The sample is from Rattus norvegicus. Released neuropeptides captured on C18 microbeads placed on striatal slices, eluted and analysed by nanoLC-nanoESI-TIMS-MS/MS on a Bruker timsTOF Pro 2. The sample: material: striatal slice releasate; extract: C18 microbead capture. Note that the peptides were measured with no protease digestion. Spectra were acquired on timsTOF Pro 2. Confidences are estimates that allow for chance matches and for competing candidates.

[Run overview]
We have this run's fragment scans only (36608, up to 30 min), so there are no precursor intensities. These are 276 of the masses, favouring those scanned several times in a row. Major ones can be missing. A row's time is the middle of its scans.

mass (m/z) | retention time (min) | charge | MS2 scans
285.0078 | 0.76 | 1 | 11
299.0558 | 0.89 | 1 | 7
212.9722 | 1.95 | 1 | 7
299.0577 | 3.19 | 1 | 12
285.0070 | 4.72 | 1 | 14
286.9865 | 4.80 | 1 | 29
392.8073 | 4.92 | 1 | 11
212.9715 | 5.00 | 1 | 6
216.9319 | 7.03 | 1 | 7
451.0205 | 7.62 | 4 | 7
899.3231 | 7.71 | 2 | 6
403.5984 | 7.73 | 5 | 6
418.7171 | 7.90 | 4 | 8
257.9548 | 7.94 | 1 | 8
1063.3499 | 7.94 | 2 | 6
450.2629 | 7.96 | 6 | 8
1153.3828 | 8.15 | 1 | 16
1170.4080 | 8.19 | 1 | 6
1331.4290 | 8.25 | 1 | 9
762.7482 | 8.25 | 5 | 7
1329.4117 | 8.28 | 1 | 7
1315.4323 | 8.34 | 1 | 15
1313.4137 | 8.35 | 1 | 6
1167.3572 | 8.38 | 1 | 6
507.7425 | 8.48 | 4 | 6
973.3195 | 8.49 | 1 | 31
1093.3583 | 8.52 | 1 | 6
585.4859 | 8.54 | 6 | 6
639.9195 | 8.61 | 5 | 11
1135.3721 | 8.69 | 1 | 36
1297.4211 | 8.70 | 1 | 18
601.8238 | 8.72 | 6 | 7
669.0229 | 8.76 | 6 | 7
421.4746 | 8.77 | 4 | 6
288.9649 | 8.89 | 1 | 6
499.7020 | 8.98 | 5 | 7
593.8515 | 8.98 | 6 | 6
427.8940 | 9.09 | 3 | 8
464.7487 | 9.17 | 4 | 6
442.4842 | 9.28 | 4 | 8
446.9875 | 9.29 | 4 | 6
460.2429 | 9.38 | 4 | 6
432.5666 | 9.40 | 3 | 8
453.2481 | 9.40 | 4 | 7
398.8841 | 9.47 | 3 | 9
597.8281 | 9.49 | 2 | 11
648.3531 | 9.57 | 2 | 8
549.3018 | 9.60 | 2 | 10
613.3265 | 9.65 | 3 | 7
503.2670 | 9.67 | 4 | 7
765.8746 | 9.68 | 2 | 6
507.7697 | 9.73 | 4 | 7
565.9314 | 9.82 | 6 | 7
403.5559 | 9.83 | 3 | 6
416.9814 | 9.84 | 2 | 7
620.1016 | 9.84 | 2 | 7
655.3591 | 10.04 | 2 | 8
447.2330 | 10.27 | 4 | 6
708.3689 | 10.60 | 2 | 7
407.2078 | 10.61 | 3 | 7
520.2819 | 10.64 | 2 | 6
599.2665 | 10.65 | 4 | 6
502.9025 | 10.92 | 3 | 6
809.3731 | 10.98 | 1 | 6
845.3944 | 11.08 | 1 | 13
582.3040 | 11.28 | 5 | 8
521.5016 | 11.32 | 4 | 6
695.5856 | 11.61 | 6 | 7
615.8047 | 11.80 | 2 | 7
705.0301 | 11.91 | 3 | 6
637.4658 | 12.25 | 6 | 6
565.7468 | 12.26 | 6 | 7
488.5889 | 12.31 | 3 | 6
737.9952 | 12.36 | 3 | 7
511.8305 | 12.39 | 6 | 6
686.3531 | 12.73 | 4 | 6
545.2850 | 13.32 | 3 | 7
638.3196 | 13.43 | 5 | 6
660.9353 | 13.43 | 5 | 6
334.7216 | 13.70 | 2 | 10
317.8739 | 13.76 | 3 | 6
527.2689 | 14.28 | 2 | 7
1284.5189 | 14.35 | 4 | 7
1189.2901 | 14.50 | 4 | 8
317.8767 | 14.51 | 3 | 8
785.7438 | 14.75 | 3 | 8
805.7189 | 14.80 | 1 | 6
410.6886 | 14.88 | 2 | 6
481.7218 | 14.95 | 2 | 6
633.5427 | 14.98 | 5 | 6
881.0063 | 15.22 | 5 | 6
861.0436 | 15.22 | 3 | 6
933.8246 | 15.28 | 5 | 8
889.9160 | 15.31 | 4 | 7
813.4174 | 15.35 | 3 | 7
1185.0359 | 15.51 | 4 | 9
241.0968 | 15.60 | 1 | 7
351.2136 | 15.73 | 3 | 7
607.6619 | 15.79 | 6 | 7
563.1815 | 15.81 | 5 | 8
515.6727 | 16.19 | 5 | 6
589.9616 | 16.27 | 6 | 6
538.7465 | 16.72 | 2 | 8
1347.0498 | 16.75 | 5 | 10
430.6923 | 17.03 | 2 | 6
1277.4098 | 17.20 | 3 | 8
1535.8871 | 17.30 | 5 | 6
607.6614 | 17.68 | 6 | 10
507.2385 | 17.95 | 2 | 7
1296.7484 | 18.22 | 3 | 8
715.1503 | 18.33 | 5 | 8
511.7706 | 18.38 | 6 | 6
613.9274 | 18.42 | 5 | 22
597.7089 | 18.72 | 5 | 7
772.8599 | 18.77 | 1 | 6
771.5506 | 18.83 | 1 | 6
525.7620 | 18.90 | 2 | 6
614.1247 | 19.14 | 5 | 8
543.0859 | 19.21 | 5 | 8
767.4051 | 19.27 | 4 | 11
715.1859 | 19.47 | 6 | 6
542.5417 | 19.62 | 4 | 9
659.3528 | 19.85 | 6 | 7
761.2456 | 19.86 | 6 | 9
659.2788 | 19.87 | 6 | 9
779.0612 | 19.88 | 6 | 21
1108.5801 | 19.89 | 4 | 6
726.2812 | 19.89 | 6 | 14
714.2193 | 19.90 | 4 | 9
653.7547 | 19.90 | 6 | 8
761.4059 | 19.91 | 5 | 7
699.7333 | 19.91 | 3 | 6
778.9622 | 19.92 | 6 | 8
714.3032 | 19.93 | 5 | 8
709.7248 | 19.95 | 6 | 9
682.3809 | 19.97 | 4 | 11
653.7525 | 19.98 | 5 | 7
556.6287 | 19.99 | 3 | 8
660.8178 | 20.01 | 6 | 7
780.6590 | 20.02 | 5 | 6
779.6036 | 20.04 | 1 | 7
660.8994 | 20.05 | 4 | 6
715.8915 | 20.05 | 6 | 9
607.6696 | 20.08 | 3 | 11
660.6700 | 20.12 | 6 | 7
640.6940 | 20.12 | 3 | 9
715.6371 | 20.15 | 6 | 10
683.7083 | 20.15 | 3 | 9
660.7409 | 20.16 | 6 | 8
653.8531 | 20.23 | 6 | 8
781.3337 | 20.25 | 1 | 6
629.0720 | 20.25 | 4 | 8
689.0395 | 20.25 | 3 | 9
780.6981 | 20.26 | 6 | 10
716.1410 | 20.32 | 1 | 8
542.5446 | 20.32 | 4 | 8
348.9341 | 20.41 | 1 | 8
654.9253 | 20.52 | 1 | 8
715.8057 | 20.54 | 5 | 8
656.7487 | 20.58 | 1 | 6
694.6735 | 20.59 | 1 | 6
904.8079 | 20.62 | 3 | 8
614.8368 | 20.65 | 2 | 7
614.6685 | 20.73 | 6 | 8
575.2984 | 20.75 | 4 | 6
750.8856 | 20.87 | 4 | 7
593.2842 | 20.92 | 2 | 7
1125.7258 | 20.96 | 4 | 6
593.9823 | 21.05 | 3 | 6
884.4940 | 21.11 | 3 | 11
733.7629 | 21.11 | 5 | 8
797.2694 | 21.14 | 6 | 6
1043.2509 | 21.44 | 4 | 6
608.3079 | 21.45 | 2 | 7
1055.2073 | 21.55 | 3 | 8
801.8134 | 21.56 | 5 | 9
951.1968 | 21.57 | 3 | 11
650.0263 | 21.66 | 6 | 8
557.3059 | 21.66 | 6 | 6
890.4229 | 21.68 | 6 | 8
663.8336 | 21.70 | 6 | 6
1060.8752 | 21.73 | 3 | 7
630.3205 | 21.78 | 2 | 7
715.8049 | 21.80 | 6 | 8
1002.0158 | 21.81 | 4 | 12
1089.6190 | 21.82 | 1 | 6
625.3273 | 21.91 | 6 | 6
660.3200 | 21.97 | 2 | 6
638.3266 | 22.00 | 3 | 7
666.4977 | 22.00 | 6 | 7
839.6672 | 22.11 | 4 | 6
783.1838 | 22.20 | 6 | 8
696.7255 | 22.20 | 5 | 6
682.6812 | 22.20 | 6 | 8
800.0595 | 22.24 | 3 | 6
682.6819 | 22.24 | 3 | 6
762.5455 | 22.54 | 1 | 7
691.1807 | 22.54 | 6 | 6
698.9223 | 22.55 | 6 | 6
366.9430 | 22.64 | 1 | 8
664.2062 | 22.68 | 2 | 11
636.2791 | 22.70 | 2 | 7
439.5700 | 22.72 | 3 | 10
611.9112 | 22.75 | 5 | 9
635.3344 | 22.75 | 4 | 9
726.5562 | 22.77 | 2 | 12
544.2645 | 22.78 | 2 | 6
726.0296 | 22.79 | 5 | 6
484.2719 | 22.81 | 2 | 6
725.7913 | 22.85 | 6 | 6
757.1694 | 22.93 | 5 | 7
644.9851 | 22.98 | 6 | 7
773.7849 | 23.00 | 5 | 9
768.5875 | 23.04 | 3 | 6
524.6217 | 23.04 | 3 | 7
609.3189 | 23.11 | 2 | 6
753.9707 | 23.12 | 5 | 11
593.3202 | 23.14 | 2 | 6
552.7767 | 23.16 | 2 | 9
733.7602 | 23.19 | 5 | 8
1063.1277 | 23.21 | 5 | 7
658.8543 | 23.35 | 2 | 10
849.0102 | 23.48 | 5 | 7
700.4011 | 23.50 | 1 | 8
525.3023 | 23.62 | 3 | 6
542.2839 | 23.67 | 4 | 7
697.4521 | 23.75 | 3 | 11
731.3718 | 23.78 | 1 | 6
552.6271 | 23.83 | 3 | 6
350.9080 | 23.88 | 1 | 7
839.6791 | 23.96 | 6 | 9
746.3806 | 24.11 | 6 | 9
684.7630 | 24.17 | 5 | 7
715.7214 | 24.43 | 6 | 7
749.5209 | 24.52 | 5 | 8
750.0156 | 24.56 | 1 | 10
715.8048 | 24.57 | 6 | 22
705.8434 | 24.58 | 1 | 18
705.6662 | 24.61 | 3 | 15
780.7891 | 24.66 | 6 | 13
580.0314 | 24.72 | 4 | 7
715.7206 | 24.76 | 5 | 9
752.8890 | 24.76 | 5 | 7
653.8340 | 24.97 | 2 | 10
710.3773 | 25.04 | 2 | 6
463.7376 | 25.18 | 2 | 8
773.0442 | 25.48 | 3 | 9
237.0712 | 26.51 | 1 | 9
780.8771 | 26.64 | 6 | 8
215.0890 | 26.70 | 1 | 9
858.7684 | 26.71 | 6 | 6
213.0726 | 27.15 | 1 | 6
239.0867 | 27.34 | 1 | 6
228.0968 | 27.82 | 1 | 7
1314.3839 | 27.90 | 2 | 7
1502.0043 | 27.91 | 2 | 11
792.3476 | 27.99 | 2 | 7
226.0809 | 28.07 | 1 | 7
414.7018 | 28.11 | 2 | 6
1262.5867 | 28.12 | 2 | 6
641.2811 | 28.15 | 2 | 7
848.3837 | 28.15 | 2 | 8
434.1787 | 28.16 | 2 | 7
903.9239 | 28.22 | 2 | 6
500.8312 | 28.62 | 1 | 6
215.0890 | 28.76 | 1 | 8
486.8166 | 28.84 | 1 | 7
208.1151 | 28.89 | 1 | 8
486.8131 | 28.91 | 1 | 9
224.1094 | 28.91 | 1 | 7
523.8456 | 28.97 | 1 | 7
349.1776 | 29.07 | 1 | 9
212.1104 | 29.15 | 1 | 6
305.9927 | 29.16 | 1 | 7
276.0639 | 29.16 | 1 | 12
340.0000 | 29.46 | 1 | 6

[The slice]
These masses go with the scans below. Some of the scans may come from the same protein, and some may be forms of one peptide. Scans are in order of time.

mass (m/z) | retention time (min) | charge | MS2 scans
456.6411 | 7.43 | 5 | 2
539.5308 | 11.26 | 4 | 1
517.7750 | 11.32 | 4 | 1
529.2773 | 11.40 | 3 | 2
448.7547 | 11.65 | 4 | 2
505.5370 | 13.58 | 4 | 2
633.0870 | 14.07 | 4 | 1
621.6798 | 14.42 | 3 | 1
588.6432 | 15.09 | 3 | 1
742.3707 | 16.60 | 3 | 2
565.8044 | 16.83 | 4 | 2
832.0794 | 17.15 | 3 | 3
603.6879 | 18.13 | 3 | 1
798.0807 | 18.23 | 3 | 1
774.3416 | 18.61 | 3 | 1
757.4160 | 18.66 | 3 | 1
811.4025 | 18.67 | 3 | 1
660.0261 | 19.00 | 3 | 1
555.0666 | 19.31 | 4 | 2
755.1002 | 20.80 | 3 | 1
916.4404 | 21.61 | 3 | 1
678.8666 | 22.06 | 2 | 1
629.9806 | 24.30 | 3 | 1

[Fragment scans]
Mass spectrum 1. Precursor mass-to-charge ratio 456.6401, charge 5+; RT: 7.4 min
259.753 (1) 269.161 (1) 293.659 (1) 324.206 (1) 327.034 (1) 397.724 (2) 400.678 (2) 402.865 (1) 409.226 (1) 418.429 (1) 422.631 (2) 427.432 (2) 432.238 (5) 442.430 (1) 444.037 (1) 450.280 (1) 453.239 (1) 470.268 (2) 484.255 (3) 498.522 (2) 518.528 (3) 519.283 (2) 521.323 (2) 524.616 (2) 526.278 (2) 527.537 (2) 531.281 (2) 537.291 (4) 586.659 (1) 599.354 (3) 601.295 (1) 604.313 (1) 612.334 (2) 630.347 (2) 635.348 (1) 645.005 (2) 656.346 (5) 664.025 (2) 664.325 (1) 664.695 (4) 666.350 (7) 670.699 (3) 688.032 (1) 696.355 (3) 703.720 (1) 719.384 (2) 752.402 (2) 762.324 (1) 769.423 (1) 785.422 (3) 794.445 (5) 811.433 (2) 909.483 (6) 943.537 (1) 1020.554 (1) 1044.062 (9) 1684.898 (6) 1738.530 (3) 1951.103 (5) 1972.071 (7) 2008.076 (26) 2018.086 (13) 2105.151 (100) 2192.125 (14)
Matched peaks:
409.226  y3
537.291  y4
269.161  y4 2+
666.350  y5
794.445  y6
397.724  y6 2+
909.483  y7
519.283  y8 2+
432.238  y10 3+
769.423  y12 2+
1951.103  y15
2008.076  y16
2105.151  y17
2192.125  y18
1020.554  y8-NH3
696.355  y11-H2O 2+
1044.062  y17-H2O 2+
484.255  b9-H2O 2+
453.239  p-NH3 5+
Putative peptide: SSPGKREKDKEKDKEKRFS - firm

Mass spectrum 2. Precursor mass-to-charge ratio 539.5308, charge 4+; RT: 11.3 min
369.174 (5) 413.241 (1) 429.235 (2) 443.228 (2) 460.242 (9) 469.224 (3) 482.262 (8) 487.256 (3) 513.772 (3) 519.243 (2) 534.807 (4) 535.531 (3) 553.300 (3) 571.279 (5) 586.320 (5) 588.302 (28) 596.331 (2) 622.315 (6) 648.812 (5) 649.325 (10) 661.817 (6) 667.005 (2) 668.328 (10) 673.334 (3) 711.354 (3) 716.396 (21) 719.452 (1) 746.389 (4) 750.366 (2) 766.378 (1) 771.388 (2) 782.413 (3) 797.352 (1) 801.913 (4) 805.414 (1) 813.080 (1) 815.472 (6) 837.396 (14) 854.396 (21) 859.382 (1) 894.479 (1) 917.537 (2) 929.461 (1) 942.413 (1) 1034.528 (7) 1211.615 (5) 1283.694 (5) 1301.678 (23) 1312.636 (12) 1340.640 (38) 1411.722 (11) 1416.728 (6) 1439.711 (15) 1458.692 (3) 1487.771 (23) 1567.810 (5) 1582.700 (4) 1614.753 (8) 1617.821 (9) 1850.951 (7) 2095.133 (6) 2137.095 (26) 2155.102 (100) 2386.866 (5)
Matched peaks:
460.242  y4
588.302  y5
716.396  y6
815.472  y7
1301.678  y12
1416.728  y13
1487.771  y14
801.913  y15 2+
596.331  y17 3+
667.005  y19 3+
369.174  b3
482.262  b4
553.300  b5
668.328  b6
854.396  b8
1340.640  b13
1439.711  b14
1567.810  b15
443.228  y4-NH3
571.279  y5-NH3
1283.694  y12-H2O
837.396  b8-NH3
661.817  b13-H2O 2+
711.354  b14-H2O 2+
1312.636  a13
1411.722  a14
2155.102  p
Putative peptide: RPDIADADSRAATVKQRPTS - firm

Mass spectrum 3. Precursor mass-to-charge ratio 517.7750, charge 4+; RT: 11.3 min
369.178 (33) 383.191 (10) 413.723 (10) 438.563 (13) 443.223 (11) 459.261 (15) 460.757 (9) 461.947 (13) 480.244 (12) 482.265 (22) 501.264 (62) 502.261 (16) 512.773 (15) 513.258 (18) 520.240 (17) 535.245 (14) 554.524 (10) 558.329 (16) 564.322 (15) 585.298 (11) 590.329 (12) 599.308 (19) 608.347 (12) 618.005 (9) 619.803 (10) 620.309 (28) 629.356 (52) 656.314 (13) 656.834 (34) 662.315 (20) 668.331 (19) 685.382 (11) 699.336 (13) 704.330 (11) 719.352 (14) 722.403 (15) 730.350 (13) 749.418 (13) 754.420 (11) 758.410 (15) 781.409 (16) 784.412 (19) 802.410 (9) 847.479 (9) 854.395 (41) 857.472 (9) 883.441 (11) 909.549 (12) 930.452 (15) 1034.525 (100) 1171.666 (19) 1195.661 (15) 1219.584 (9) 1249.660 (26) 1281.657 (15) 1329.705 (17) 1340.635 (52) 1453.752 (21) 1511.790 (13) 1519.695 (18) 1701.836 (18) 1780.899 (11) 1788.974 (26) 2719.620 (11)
Compared with scan 2, the neutral mass is about 87.02 Da lighter. Recurring here: scan 2's b3, b4, b6, b8 and b13. Moved by the same mass, divided by the ion's charge: scan 2's y13 to 1329.705 (y12 here), y15 2+ to 758.410 (y14 2+ here).
Matched peaks:
501.264  y4
629.356  y5
564.322  y10 2+
1329.705  y12
758.410  y14 2+
369.178  b3
482.265  b4
668.331  b6
854.395  b8
620.309  b12 2+
1340.635  b13
784.412  b15 2+
618.005  b17 3+
599.308  y11-NH3 2+
656.834  y12-NH3 2+
749.418  y14-H2O 2+
662.315  b13-NH3 2+
513.258  p-H2O 4+
1034.525  p 2+
502.261  y4 iso1
Putative peptide: RPDIADADSRAATVKQRPT - firm

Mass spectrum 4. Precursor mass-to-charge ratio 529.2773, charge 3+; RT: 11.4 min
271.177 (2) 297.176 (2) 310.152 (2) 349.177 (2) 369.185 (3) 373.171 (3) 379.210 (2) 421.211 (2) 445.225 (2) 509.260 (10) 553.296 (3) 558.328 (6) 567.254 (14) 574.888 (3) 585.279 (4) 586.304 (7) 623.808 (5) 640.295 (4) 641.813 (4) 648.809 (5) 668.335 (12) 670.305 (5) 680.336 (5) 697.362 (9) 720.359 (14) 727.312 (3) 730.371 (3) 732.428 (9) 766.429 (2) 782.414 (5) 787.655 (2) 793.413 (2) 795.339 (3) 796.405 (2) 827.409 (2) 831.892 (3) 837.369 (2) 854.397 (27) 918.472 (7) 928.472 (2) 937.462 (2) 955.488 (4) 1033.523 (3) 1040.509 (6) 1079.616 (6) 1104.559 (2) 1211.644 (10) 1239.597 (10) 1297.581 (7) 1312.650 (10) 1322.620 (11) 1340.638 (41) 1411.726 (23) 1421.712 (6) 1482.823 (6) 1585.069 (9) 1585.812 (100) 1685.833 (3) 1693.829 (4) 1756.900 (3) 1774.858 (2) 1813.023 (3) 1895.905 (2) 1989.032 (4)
Compared with scan 3, the neutral mass is about 482.26 Da lighter. Recurring here: scan 3's b3, b6, b8 and b13.
Matched peaks:
732.428  y7
918.472  y9
1033.523  y10
1104.559  y11
369.185  b3
553.296  b5
668.335  b6
854.397  b8
1239.597  b12
1340.638  b13
720.359  b14 2+
1411.726  y14-H2O
837.369  b8-NH3
1322.620  b13-H2O
1421.712  b14-H2O
1312.650  a13
793.413  p 2+
1585.812  p
Putative peptide: RPDIADADSRAATVK - firm

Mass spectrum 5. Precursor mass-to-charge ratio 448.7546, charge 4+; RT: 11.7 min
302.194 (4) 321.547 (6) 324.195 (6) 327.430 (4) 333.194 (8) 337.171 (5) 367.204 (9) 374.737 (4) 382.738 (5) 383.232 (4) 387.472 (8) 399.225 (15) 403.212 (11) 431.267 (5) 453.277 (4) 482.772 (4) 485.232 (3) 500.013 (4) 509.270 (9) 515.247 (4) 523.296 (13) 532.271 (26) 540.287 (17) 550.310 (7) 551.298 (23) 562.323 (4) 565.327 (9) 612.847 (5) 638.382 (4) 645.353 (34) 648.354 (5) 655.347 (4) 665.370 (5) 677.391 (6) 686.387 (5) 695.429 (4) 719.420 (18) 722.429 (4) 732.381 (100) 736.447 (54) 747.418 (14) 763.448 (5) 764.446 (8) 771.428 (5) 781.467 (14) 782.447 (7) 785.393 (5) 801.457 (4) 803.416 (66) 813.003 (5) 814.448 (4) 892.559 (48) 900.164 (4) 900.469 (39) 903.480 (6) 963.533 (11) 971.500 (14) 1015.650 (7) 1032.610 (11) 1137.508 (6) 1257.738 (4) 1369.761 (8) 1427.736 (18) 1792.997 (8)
Matched peaks:
532.271  y4
645.353  y5
732.381  y6
803.416  y7
900.469  y8
612.847  y11 2+
665.370  b6
333.194  b6 2+
764.446  b7
382.738  b7 2+
892.559  b8
383.232  b11 3+
515.247  y4-NH3
785.393  y7-H2O
550.310  b5-H2O
551.298  b5-NH3
648.354  b6-NH3
324.195  b6-H2O 2+
747.418  b7-NH3
565.327  b11-H2O 2+
686.387  b13-H2O 2+
814.448  b15-NH3 2+
736.447  a7
Putative peptide: RRAPSPVKPASLERVE - firm

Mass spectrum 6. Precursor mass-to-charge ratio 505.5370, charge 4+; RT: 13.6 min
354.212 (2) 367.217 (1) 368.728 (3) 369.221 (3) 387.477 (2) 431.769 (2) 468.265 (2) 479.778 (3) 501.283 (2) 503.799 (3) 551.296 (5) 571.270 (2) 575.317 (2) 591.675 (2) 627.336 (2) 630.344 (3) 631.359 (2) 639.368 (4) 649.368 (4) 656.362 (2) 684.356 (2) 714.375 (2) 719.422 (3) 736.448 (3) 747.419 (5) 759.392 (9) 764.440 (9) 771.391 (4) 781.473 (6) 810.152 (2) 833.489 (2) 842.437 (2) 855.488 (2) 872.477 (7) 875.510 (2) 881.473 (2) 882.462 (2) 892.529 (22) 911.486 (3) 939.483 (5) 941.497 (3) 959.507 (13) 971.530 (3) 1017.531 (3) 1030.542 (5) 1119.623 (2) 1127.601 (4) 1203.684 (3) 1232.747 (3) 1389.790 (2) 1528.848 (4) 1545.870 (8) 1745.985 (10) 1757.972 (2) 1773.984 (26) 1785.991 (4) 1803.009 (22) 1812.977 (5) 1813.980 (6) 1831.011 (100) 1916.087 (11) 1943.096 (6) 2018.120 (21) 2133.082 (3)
Against scan 5, this peptide measures about 227.13 Da heavier. The peaks in common include scan 5's b7. Shifted by that mass: that scan's y4 to 759.392 (y7 here), y5 to 872.477 (y8 here), y6 to 959.507 (y9 here), y7 to 1030.542 (y10 here), y8 to 1127.601 (y11 here).
Matched peaks:
630.344  y6
759.392  y7
872.477  y8
959.507  y9
1030.542  y10
1127.601  y11
764.440  b7
892.529  b8
354.212  b10 3+
1389.790  b13
1545.870  b14
1773.984  b16
1831.011  b17
941.497  y9-H2O
367.217  b3-NH3
551.296  b5-NH3
747.419  b7-NH3
875.510  b8-NH3
1528.848  b14-NH3
1812.977  b17-H2O
1813.980  b17-NH3
736.448  a7
1745.985  a16
1803.009  a17
501.283  p-NH3 4+
Putative peptide: RRAPSPVKPASLERVEGLG - firm

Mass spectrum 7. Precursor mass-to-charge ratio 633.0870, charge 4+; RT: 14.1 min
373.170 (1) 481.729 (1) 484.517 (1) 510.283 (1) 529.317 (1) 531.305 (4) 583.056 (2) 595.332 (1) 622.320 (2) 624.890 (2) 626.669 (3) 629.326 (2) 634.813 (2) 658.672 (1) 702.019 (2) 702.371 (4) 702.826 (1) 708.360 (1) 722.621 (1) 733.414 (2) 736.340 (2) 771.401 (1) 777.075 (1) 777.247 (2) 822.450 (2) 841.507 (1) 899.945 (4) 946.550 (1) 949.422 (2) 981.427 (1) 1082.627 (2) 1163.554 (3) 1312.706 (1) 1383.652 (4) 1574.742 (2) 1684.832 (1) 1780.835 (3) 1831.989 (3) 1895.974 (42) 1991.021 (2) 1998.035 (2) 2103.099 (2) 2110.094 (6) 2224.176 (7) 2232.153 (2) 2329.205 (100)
Matched peaks:
531.305  y5
946.550  y9
595.332  y11 2+
1991.021  y18
702.019  y19 3+
2232.153  y20
2329.205  y21
777.075  y21 3+
583.056  y21 4+
629.326  b17 3+
2224.176  b20
841.507  y8-H2O
373.170  int. EKD
Putative peptide: SLPQLNEKEATEKDSSKLPKSLS - good

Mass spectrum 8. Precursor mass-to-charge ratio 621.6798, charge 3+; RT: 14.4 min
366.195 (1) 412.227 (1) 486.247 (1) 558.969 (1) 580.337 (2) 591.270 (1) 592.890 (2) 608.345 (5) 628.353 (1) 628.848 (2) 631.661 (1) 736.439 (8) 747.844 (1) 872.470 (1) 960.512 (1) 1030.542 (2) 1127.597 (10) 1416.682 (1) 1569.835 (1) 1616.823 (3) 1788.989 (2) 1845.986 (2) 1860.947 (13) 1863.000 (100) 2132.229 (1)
Relative to scan 6, the neutral mass is about 156.10 Da lighter. Shared peaks include scan 6's y8, y10 and y11. Shifted by that mass: scan 6's b7 to 608.345 (b6 here), b8 to 736.439 (b7 here).
Matched peaks:
872.470  y8
1030.542  y10
1127.597  y11
628.353  y12 2+
412.227  b4
608.345  b6
736.439  b7
Putative peptide: RAPSPVKPASLERVEGLG - good

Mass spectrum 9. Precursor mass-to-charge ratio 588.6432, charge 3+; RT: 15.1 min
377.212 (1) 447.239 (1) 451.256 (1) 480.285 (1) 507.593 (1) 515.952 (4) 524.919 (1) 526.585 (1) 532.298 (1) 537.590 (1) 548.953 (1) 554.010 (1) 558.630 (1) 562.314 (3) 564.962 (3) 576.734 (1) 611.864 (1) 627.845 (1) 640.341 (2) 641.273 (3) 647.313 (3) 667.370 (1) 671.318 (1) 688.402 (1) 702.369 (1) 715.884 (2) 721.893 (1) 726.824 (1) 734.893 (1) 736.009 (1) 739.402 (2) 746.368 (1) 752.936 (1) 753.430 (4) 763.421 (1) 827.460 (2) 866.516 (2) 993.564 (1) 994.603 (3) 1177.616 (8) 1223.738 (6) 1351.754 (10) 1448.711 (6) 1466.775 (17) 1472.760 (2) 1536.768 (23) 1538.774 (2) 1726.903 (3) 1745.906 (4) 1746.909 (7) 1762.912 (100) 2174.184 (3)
Matched peaks:
640.341  y5
753.430  y6
377.212  y6 2+
866.516  y7
994.603  y8
562.314  y9 2+
611.864  y10 2+
1351.754  y11
1466.775  y12
641.273  b6
667.370  y11-H2O 2+
Putative peptide: [-17.0265]-QSVDEVEKLIKRHEA - firm

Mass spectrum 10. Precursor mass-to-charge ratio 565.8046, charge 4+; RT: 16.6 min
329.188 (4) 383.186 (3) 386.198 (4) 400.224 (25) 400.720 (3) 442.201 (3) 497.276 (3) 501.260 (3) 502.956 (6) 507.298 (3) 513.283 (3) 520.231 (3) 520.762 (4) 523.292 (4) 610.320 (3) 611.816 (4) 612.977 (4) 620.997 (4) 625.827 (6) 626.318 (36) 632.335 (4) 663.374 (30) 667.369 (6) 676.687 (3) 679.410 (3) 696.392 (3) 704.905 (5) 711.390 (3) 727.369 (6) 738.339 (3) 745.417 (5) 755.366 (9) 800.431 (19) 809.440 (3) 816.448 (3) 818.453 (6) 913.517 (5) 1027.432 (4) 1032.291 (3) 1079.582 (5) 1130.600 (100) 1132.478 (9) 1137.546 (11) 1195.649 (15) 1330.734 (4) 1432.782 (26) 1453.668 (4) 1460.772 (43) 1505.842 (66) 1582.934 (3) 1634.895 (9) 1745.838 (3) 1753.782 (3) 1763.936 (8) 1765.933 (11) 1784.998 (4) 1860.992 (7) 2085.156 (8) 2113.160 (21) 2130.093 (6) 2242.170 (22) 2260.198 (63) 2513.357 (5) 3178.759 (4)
Matched peaks:
663.374  y5
800.431  y6
400.720  y6 2+
913.517  y7
704.905  y11 2+
1505.842  y12
1634.895  y13
1763.936  y14
1860.992  y15
620.997  y15 3+
329.188  b3
400.224  b4
497.276  b5
626.318  b6
755.366  b7
1137.546  b10
625.827  b11 2+
1460.772  b13
667.369  b17 3+
2113.160  b18
696.392  y11-NH3 2+
809.440  y13-NH3 2+
383.186  b4-NH3
738.339  b7-NH3
727.369  a7
1432.782  a13
2085.156  a18
1130.600  p 2+
2260.198  p
Putative peptide: RTAAPEEPERLPLHVRFLE - firm

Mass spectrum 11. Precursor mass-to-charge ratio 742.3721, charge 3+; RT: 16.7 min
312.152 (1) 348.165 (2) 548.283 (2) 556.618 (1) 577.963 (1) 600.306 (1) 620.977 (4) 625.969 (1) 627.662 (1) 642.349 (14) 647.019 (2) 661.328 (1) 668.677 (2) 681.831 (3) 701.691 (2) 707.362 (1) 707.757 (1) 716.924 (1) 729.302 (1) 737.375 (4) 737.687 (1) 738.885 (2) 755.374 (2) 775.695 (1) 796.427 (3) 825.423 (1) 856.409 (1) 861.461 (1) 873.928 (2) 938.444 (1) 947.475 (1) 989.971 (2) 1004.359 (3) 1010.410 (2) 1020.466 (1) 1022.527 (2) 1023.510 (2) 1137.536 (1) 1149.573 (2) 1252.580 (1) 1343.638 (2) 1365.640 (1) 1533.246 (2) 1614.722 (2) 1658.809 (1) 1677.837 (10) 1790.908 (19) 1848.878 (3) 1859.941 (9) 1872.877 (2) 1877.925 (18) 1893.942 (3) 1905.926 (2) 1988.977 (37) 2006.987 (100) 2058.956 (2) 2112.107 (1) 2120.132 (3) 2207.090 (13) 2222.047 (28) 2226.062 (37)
Matched peaks:
348.165  y3
548.283  y5
642.349  b6
796.427  b8
1022.527  b10
1137.536  b11
1252.580  b12
1677.837  b16
1790.908  b17
1877.925  b18
2006.987  b19
2120.132  b20
989.971  y19-H2O 2+
681.831  b13-H2O 2+
1859.941  b18-H2O
1988.977  b19-H2O
Putative peptide: VESRGLPGPEDDKPTVISELS - firm

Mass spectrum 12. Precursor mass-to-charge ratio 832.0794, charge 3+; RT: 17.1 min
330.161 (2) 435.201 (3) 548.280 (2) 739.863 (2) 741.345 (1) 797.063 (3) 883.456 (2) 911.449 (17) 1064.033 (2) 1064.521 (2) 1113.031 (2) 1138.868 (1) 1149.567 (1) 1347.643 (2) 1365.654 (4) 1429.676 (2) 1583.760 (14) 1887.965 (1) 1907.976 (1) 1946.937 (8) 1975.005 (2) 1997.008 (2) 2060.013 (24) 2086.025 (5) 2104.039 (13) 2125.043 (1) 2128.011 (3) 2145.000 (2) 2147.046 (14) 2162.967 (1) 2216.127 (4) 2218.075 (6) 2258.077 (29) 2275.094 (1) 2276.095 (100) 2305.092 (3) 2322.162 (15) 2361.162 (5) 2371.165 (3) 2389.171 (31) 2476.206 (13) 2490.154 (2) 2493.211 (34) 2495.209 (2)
Relative to scan 11, the neutral mass is about 269.12 Da heavier. Shared peaks include that scan's y5. Shifted by that mass: that scan's b16 to 1946.937 (b19 here), b17 to 2060.013 (b20 here), b18 to 2147.046 (b21 here), b19 to 2276.095 (b22 here).
Matched peaks:
435.201  y4
548.280  y5
1429.676  y13
1583.760  y15
1997.008  y19
2322.162  y22
741.345  b7
911.449  b9
1946.937  b19
2060.013  b20
2147.046  b21
2276.095  b22
2389.171  b23
330.161  y3-H2O
2305.092  y22-NH3
2258.077  b22-H2O
2371.165  b23-H2O
883.456  a9
2361.162  a23
Putative peptide: GDPVESRGLPGPEDDKPTVISELS - good

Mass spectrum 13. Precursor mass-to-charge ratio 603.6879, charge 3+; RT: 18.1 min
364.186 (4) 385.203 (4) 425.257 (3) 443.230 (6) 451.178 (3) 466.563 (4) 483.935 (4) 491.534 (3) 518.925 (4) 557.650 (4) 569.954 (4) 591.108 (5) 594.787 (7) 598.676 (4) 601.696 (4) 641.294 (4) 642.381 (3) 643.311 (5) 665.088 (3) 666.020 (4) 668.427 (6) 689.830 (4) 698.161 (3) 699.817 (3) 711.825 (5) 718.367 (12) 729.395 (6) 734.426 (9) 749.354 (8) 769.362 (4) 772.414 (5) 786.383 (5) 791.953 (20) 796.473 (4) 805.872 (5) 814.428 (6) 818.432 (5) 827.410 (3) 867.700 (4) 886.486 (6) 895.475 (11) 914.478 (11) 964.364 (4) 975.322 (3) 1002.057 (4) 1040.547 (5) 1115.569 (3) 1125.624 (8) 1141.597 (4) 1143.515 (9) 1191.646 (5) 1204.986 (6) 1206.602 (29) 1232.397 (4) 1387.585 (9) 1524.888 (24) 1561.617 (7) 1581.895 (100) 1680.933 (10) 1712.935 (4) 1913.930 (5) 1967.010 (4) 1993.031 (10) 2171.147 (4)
Matched peaks:
668.427  y6
734.426  y14 2+
1524.888  y15
1581.895  y16
1680.933  y17
1040.547  b12
1141.597  b13
Putative peptide: AGVGGAGRPFGLTPPTILK - tentative

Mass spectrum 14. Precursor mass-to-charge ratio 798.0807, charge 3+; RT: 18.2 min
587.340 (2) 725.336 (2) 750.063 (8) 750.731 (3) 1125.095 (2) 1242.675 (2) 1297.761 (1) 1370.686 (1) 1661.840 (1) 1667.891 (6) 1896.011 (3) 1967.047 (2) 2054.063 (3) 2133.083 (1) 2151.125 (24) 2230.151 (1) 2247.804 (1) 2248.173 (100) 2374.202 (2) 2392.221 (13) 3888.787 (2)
Matched peaks:
587.340  y5
1242.675  y11
1370.686  y12
1667.891  y15
1896.011  y17
1967.047  y18
2054.063  y19
2151.125  y20
2248.173  y21
750.063  y21 3+
725.336  b8
2133.083  y20-H2O
2230.151  y21-H2O
2392.221  p
Putative peptide: GSPPSADLPSLQPSRSIDERLLG - good

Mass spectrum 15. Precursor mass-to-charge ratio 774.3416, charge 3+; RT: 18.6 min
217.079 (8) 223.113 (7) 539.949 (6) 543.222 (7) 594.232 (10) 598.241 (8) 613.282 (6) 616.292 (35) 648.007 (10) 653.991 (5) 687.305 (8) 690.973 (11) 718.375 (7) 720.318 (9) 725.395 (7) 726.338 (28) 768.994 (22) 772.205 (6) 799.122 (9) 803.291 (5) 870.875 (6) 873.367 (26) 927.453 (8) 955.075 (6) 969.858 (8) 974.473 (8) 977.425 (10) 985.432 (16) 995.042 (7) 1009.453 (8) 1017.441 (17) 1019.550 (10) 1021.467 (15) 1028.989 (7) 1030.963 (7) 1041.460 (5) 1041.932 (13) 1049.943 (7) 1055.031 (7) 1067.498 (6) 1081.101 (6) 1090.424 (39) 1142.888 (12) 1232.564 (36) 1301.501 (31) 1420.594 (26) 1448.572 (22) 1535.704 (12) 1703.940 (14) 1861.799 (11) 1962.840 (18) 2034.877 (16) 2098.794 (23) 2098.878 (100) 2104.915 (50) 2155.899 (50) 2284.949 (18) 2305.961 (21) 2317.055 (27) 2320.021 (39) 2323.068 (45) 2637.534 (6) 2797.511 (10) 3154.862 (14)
Matched peaks:
223.113  y2
598.241  y5
726.338  y6
616.292  y10 2+
1861.799  y15
1962.840  y16
1017.441  y17 2+
2104.915  y18
217.079  b2
1090.424  b10
594.232  b11 2+
1301.501  b12
1448.572  b13
985.432  b17 2+
2098.878  b18
1049.943  b18 2+
2155.899  b19
2034.877  b18-CH4SO
1041.460  b18-NH3 2+
1420.594  a13
Putative peptide: SEAATDREDDPNFFKM[+15.9949]VEGF - firm

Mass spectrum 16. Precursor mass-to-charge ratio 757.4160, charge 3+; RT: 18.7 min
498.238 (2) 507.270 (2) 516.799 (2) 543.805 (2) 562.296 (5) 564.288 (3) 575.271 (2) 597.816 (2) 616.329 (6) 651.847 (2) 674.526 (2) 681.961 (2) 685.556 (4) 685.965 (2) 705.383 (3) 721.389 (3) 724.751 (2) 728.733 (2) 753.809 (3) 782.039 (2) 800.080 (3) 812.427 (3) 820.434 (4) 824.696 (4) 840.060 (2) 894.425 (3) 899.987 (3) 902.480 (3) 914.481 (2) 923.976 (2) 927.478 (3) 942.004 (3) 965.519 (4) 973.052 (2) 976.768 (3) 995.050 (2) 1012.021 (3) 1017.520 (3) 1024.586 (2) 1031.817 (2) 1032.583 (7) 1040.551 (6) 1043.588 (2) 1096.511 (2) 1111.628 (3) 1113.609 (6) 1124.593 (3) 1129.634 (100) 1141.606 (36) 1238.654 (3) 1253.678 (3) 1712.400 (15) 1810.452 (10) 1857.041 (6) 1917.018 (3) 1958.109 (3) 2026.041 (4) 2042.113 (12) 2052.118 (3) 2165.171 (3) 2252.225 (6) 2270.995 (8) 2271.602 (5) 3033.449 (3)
Matched peaks:
721.389  y7
1032.583  y10
516.799  y10 2+
1129.634  y11
927.478  b11
1040.551  b12
1141.606  b13
1238.654  b14
2052.118  b22
2165.171  b23
1111.628  y11-H2O
2026.041  y21-NH3
705.383  b9-H2O
1124.593  b13-NH3
562.296  b13-H2O 2+
1017.520  b22-H2O 2+
1113.609  a13
Putative peptide: AGVGGAGRPFGLTPPTILKSSSLS - good

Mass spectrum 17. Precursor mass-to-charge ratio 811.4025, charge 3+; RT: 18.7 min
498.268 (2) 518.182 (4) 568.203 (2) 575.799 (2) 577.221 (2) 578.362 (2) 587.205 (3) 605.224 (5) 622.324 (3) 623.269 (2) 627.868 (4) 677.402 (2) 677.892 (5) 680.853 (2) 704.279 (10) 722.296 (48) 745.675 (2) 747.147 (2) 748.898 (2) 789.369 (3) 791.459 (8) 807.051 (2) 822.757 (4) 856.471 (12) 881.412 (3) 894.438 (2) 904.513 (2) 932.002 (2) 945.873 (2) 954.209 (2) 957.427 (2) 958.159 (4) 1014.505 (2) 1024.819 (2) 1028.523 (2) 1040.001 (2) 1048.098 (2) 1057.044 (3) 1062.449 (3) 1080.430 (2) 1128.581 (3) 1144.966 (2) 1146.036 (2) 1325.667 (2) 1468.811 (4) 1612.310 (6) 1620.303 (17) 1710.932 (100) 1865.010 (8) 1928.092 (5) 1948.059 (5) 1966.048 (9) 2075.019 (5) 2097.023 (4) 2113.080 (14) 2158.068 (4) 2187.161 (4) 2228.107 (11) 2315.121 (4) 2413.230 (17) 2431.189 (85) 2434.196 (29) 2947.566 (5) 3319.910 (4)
Matched peaks:
722.296  y7
627.868  b12 2+
677.402  b13 2+
1468.811  b14
791.459  b15 2+
1710.932  b16
1865.010  b18
1966.048  b19
2113.080  b20
1057.044  b20 2+
2228.107  b21
2315.121  b22
704.279  y7-H2O
1948.059  b19-H2O
518.182  int. PGTM[+15.9949]D
605.224  int. PGTM[+15.9949]DS
Putative peptide: AAGNKYVPRAILVDLEPGTM[+15.9949]DSV - good

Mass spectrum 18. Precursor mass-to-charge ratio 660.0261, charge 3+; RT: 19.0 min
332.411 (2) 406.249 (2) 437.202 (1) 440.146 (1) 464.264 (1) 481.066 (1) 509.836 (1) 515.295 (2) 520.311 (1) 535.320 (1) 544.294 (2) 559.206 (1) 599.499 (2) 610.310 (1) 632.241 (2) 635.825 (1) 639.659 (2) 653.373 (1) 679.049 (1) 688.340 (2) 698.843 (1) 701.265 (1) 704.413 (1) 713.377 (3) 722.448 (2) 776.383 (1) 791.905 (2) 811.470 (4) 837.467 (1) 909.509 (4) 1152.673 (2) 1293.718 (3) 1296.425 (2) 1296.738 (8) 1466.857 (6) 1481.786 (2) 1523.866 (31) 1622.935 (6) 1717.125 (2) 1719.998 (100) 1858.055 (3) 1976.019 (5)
Matched peaks:
515.295  y5
811.470  y8
406.249  y8 2+
520.311  y10 2+
1152.673  y11
1296.738  y13
1466.857  y15
1523.866  y16
1622.935  y17
1719.998  y18
909.509  y9-NH3
437.202  b4-H2O
Putative peptide: EEPVGGLGSLLDPAKKSPIA - good

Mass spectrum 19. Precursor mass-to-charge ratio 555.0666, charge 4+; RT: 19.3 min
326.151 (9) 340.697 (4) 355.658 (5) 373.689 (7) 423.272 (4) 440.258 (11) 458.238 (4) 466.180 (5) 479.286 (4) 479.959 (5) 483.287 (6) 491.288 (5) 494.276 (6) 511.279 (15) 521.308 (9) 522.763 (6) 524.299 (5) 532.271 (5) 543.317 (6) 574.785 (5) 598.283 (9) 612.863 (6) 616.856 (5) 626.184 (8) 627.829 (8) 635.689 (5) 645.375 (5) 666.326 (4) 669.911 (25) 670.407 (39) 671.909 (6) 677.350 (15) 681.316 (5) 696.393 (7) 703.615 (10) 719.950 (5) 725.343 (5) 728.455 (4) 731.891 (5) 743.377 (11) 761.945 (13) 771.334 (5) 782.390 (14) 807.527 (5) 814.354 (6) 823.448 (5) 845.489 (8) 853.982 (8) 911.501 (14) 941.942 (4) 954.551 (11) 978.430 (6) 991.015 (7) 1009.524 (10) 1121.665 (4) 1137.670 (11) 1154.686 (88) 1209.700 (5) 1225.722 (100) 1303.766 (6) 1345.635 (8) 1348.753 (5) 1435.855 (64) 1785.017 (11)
Matched peaks:
521.308  y10 2+
1154.686  y11
1225.722  y12
669.911  y13 2+
1435.855  y14
479.286  y14 3+
761.945  y15 2+
853.982  y17 2+
911.501  y18 2+
511.279  b5
782.390  b8
1137.670  y11-NH3
845.489  y17-NH3 2+
677.350  b7-H2O
483.287  a5
670.407  y13 2+ iso1
Putative peptide: GKPLDPSSPLALALAARERALA - good

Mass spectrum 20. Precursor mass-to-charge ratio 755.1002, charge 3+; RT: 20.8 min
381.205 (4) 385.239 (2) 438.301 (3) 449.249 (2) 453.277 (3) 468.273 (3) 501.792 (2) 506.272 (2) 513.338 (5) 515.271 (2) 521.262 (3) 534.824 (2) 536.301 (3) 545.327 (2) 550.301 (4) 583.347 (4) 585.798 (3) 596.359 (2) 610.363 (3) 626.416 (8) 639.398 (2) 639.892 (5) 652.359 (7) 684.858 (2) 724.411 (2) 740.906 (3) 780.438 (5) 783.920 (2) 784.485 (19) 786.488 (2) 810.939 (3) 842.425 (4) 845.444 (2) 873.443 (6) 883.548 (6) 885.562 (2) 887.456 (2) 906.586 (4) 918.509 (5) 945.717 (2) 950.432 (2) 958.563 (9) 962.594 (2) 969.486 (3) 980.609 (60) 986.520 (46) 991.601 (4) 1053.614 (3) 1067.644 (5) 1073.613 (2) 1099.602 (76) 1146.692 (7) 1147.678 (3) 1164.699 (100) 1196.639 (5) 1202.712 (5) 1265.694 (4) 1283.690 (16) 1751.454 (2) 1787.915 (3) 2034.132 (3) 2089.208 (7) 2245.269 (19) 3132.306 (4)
Matched peaks:
385.239  y4
513.338  y5
626.416  y6
784.485  y8
883.548  y9
980.609  y10
1067.644  y11
1164.699  y12
639.398  y13 2+
2034.132  y20
873.443  b9
986.520  b10
1099.602  b11
550.301  b11 2+
1196.639  b12
1283.690  b13
783.920  b16 2+
2089.208  b21
962.594  y10-H2O
1146.692  y12-H2O
1147.678  y12-NH3
958.563  y19-NH3 2+
969.486  b10-NH3
1265.694  b13-H2O
810.939  b17-NH3 2+
845.444  a9
381.205  int. PSPV
438.301  int. KPLV
468.273  int. PVSAL
Putative peptide: TGATTGRDLLLPSPVSALKPLVG - firm

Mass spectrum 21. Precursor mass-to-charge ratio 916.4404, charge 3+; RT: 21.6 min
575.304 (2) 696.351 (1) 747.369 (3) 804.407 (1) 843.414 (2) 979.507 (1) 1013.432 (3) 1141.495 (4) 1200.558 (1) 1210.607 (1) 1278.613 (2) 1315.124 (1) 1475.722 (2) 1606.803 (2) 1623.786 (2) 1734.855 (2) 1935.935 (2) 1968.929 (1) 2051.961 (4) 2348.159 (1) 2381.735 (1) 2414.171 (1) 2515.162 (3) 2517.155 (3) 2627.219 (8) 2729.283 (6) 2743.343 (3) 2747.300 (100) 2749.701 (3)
Matched peaks:
696.351  y6
1013.432  y9
1141.495  y10
979.507  b8
575.304  b10 2+
1278.613  b11
747.369  b13 2+
1606.803  b14
1734.855  b15
2051.961  b18
1200.558  b21 2+
2515.162  b22
1475.722  b13-H2O
2747.300  p
Putative peptide: ADLDKWLHGLESQIQSDDYGKDLT - good

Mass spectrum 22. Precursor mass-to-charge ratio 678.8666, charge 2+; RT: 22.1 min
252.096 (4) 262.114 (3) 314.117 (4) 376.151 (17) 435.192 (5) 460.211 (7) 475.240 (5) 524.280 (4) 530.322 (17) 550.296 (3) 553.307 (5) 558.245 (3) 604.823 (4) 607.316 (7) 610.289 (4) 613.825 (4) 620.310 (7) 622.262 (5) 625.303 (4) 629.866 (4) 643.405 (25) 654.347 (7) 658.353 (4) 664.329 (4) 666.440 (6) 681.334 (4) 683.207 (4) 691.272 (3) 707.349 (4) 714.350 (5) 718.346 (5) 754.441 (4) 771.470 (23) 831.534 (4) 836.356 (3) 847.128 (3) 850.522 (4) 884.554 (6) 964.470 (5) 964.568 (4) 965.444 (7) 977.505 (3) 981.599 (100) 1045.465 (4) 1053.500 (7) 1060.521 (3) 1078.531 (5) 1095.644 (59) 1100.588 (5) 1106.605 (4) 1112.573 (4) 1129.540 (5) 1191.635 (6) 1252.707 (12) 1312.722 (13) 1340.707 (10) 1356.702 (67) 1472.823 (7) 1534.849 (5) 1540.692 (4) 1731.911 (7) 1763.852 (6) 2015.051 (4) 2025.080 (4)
Matched peaks:
530.322  y4
643.405  y5
771.470  y6
884.554  y7
981.599  y8
1095.644  y9
262.114  b2
376.151  b3
714.350  b6
1112.573  b9
754.441  y6-NH3
964.568  y8-NH3
604.823  b10-NH3 2+
Putative peptide: NFNPLQIERIL - good

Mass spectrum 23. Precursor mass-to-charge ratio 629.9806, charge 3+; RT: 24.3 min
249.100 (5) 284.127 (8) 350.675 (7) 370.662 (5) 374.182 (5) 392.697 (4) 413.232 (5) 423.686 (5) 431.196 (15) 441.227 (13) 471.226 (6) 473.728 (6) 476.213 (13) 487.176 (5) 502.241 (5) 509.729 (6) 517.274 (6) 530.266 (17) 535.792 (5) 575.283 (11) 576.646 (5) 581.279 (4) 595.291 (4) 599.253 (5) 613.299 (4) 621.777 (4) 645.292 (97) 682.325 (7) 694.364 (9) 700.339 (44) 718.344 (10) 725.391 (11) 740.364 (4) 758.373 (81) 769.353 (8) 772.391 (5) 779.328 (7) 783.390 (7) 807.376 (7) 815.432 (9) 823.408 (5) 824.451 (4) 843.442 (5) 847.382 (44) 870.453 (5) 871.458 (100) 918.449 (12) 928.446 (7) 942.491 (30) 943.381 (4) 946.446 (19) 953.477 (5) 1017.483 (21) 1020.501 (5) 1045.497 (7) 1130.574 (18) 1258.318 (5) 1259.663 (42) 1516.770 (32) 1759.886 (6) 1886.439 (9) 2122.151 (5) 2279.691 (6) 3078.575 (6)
Matched peaks:
284.127  y2
431.196  y3
530.266  y4
645.292  y5
758.373  y6
871.458  y7
942.491  y8
694.364  y12 2+
1516.770  y13
815.432  y14 2+
700.339  b6
350.675  b6 2+
847.382  b7
946.446  b8
473.728  b8 2+
1017.483  b9
1130.574  b10
740.364  y6-H2O
682.325  b6-H2O
783.390  b7-CH4SO
928.446  b8-H2O
953.477  b9-CH4SO
918.449  a8
413.232  int. ALID
476.213  int. EKAM[+15.9949]
Putative peptide: [+42.0106]-SELEKAM[+15.9949]VALIDVFHQ - firm

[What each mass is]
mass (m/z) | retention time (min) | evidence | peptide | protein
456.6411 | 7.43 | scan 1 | SSPGKREKDKEKDKEKRFS | Sptbn1
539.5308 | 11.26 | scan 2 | RPDIADADSRAATVKQRPTS | Shank3
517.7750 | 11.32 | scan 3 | RPDIADADSRAATVKQRPT | Shank3
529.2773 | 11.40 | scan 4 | RPDIADADSRAATVK | Shank3
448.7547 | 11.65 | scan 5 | RRAPSPVKPASLERVE | Shank3
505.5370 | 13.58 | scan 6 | RRAPSPVKPASLERVEGLG | Shank3
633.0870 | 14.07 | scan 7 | SLPQLNEKEATEKDSSKLPKSLS | Cdc42ep4
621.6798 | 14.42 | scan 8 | RAPSPVKPASLERVEGLG | Shank3
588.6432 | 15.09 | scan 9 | [-17.0265]-QSVDEVEKLIKRHEA | Sptbn1
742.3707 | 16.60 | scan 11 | VESRGLPGPEDDKPTVISELS | Shank3
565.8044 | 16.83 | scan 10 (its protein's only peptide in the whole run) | RTAAPEEPERLPLHVRFLE | Shank1 (rests on one peptide)
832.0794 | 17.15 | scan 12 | GDPVESRGLPGPEDDKPTVISELS | Shank3
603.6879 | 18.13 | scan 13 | AGVGGAGRPFGLTPPTILK (uncertain) | Shank3, if the peptide is right
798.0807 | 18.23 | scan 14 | GSPPSADLPSLQPSRSIDERLLG | Shank3
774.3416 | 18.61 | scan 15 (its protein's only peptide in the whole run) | SEAATDREDDPNFFKM[+15.9949]VEGF | Glud1 (rests on one peptide)
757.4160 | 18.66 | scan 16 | AGVGGAGRPFGLTPPTILKSSSLS | Shank3
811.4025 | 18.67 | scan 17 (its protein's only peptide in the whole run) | AAGNKYVPRAILVDLEPGTM[+15.9949]DSV | Tubb2a (rests on one peptide)
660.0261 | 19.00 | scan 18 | EEPVGGLGSLLDPAKKSPIA | Shank3
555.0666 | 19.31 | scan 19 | GKPLDPSSPLALALAARERALA | Shank3
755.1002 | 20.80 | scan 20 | TGATTGRDLLLPSPVSALKPLVG | Shank3
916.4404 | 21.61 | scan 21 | ADLDKWLHGLESQIQSDDYGKDLT | Sptbn1
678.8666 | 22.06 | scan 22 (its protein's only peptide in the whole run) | NFNPLQIERIL | Akr1b1 (rests on one peptide)
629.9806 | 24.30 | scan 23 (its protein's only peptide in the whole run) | [+42.0106]-SELEKAM[+15.9949]VALIDVFHQ | S100b (rests on one peptide)

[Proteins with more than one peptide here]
- Scans 1, 9 and 21: 3 peptides of Spectrin beta chain (Sptbn1, A6JQC5). These scans cover residues 1390-1413, 2047-2061 and 2339-2357 of its 2363 residues.
- Scans 2, 3, 4, 5, 6, 8, 11, 12, 14, 16, 18, 19 and 20: 13 peptides of SH3 and multiple ankyrin repeat domains protein 3 (Shank3, Q9JLU4). These scans cover residues 726-745, 1039-1084, 1101-1122, 1476-1499, 1514-1533 and 1583-1625 of its 1740 residues. Scan 13 may belong here too.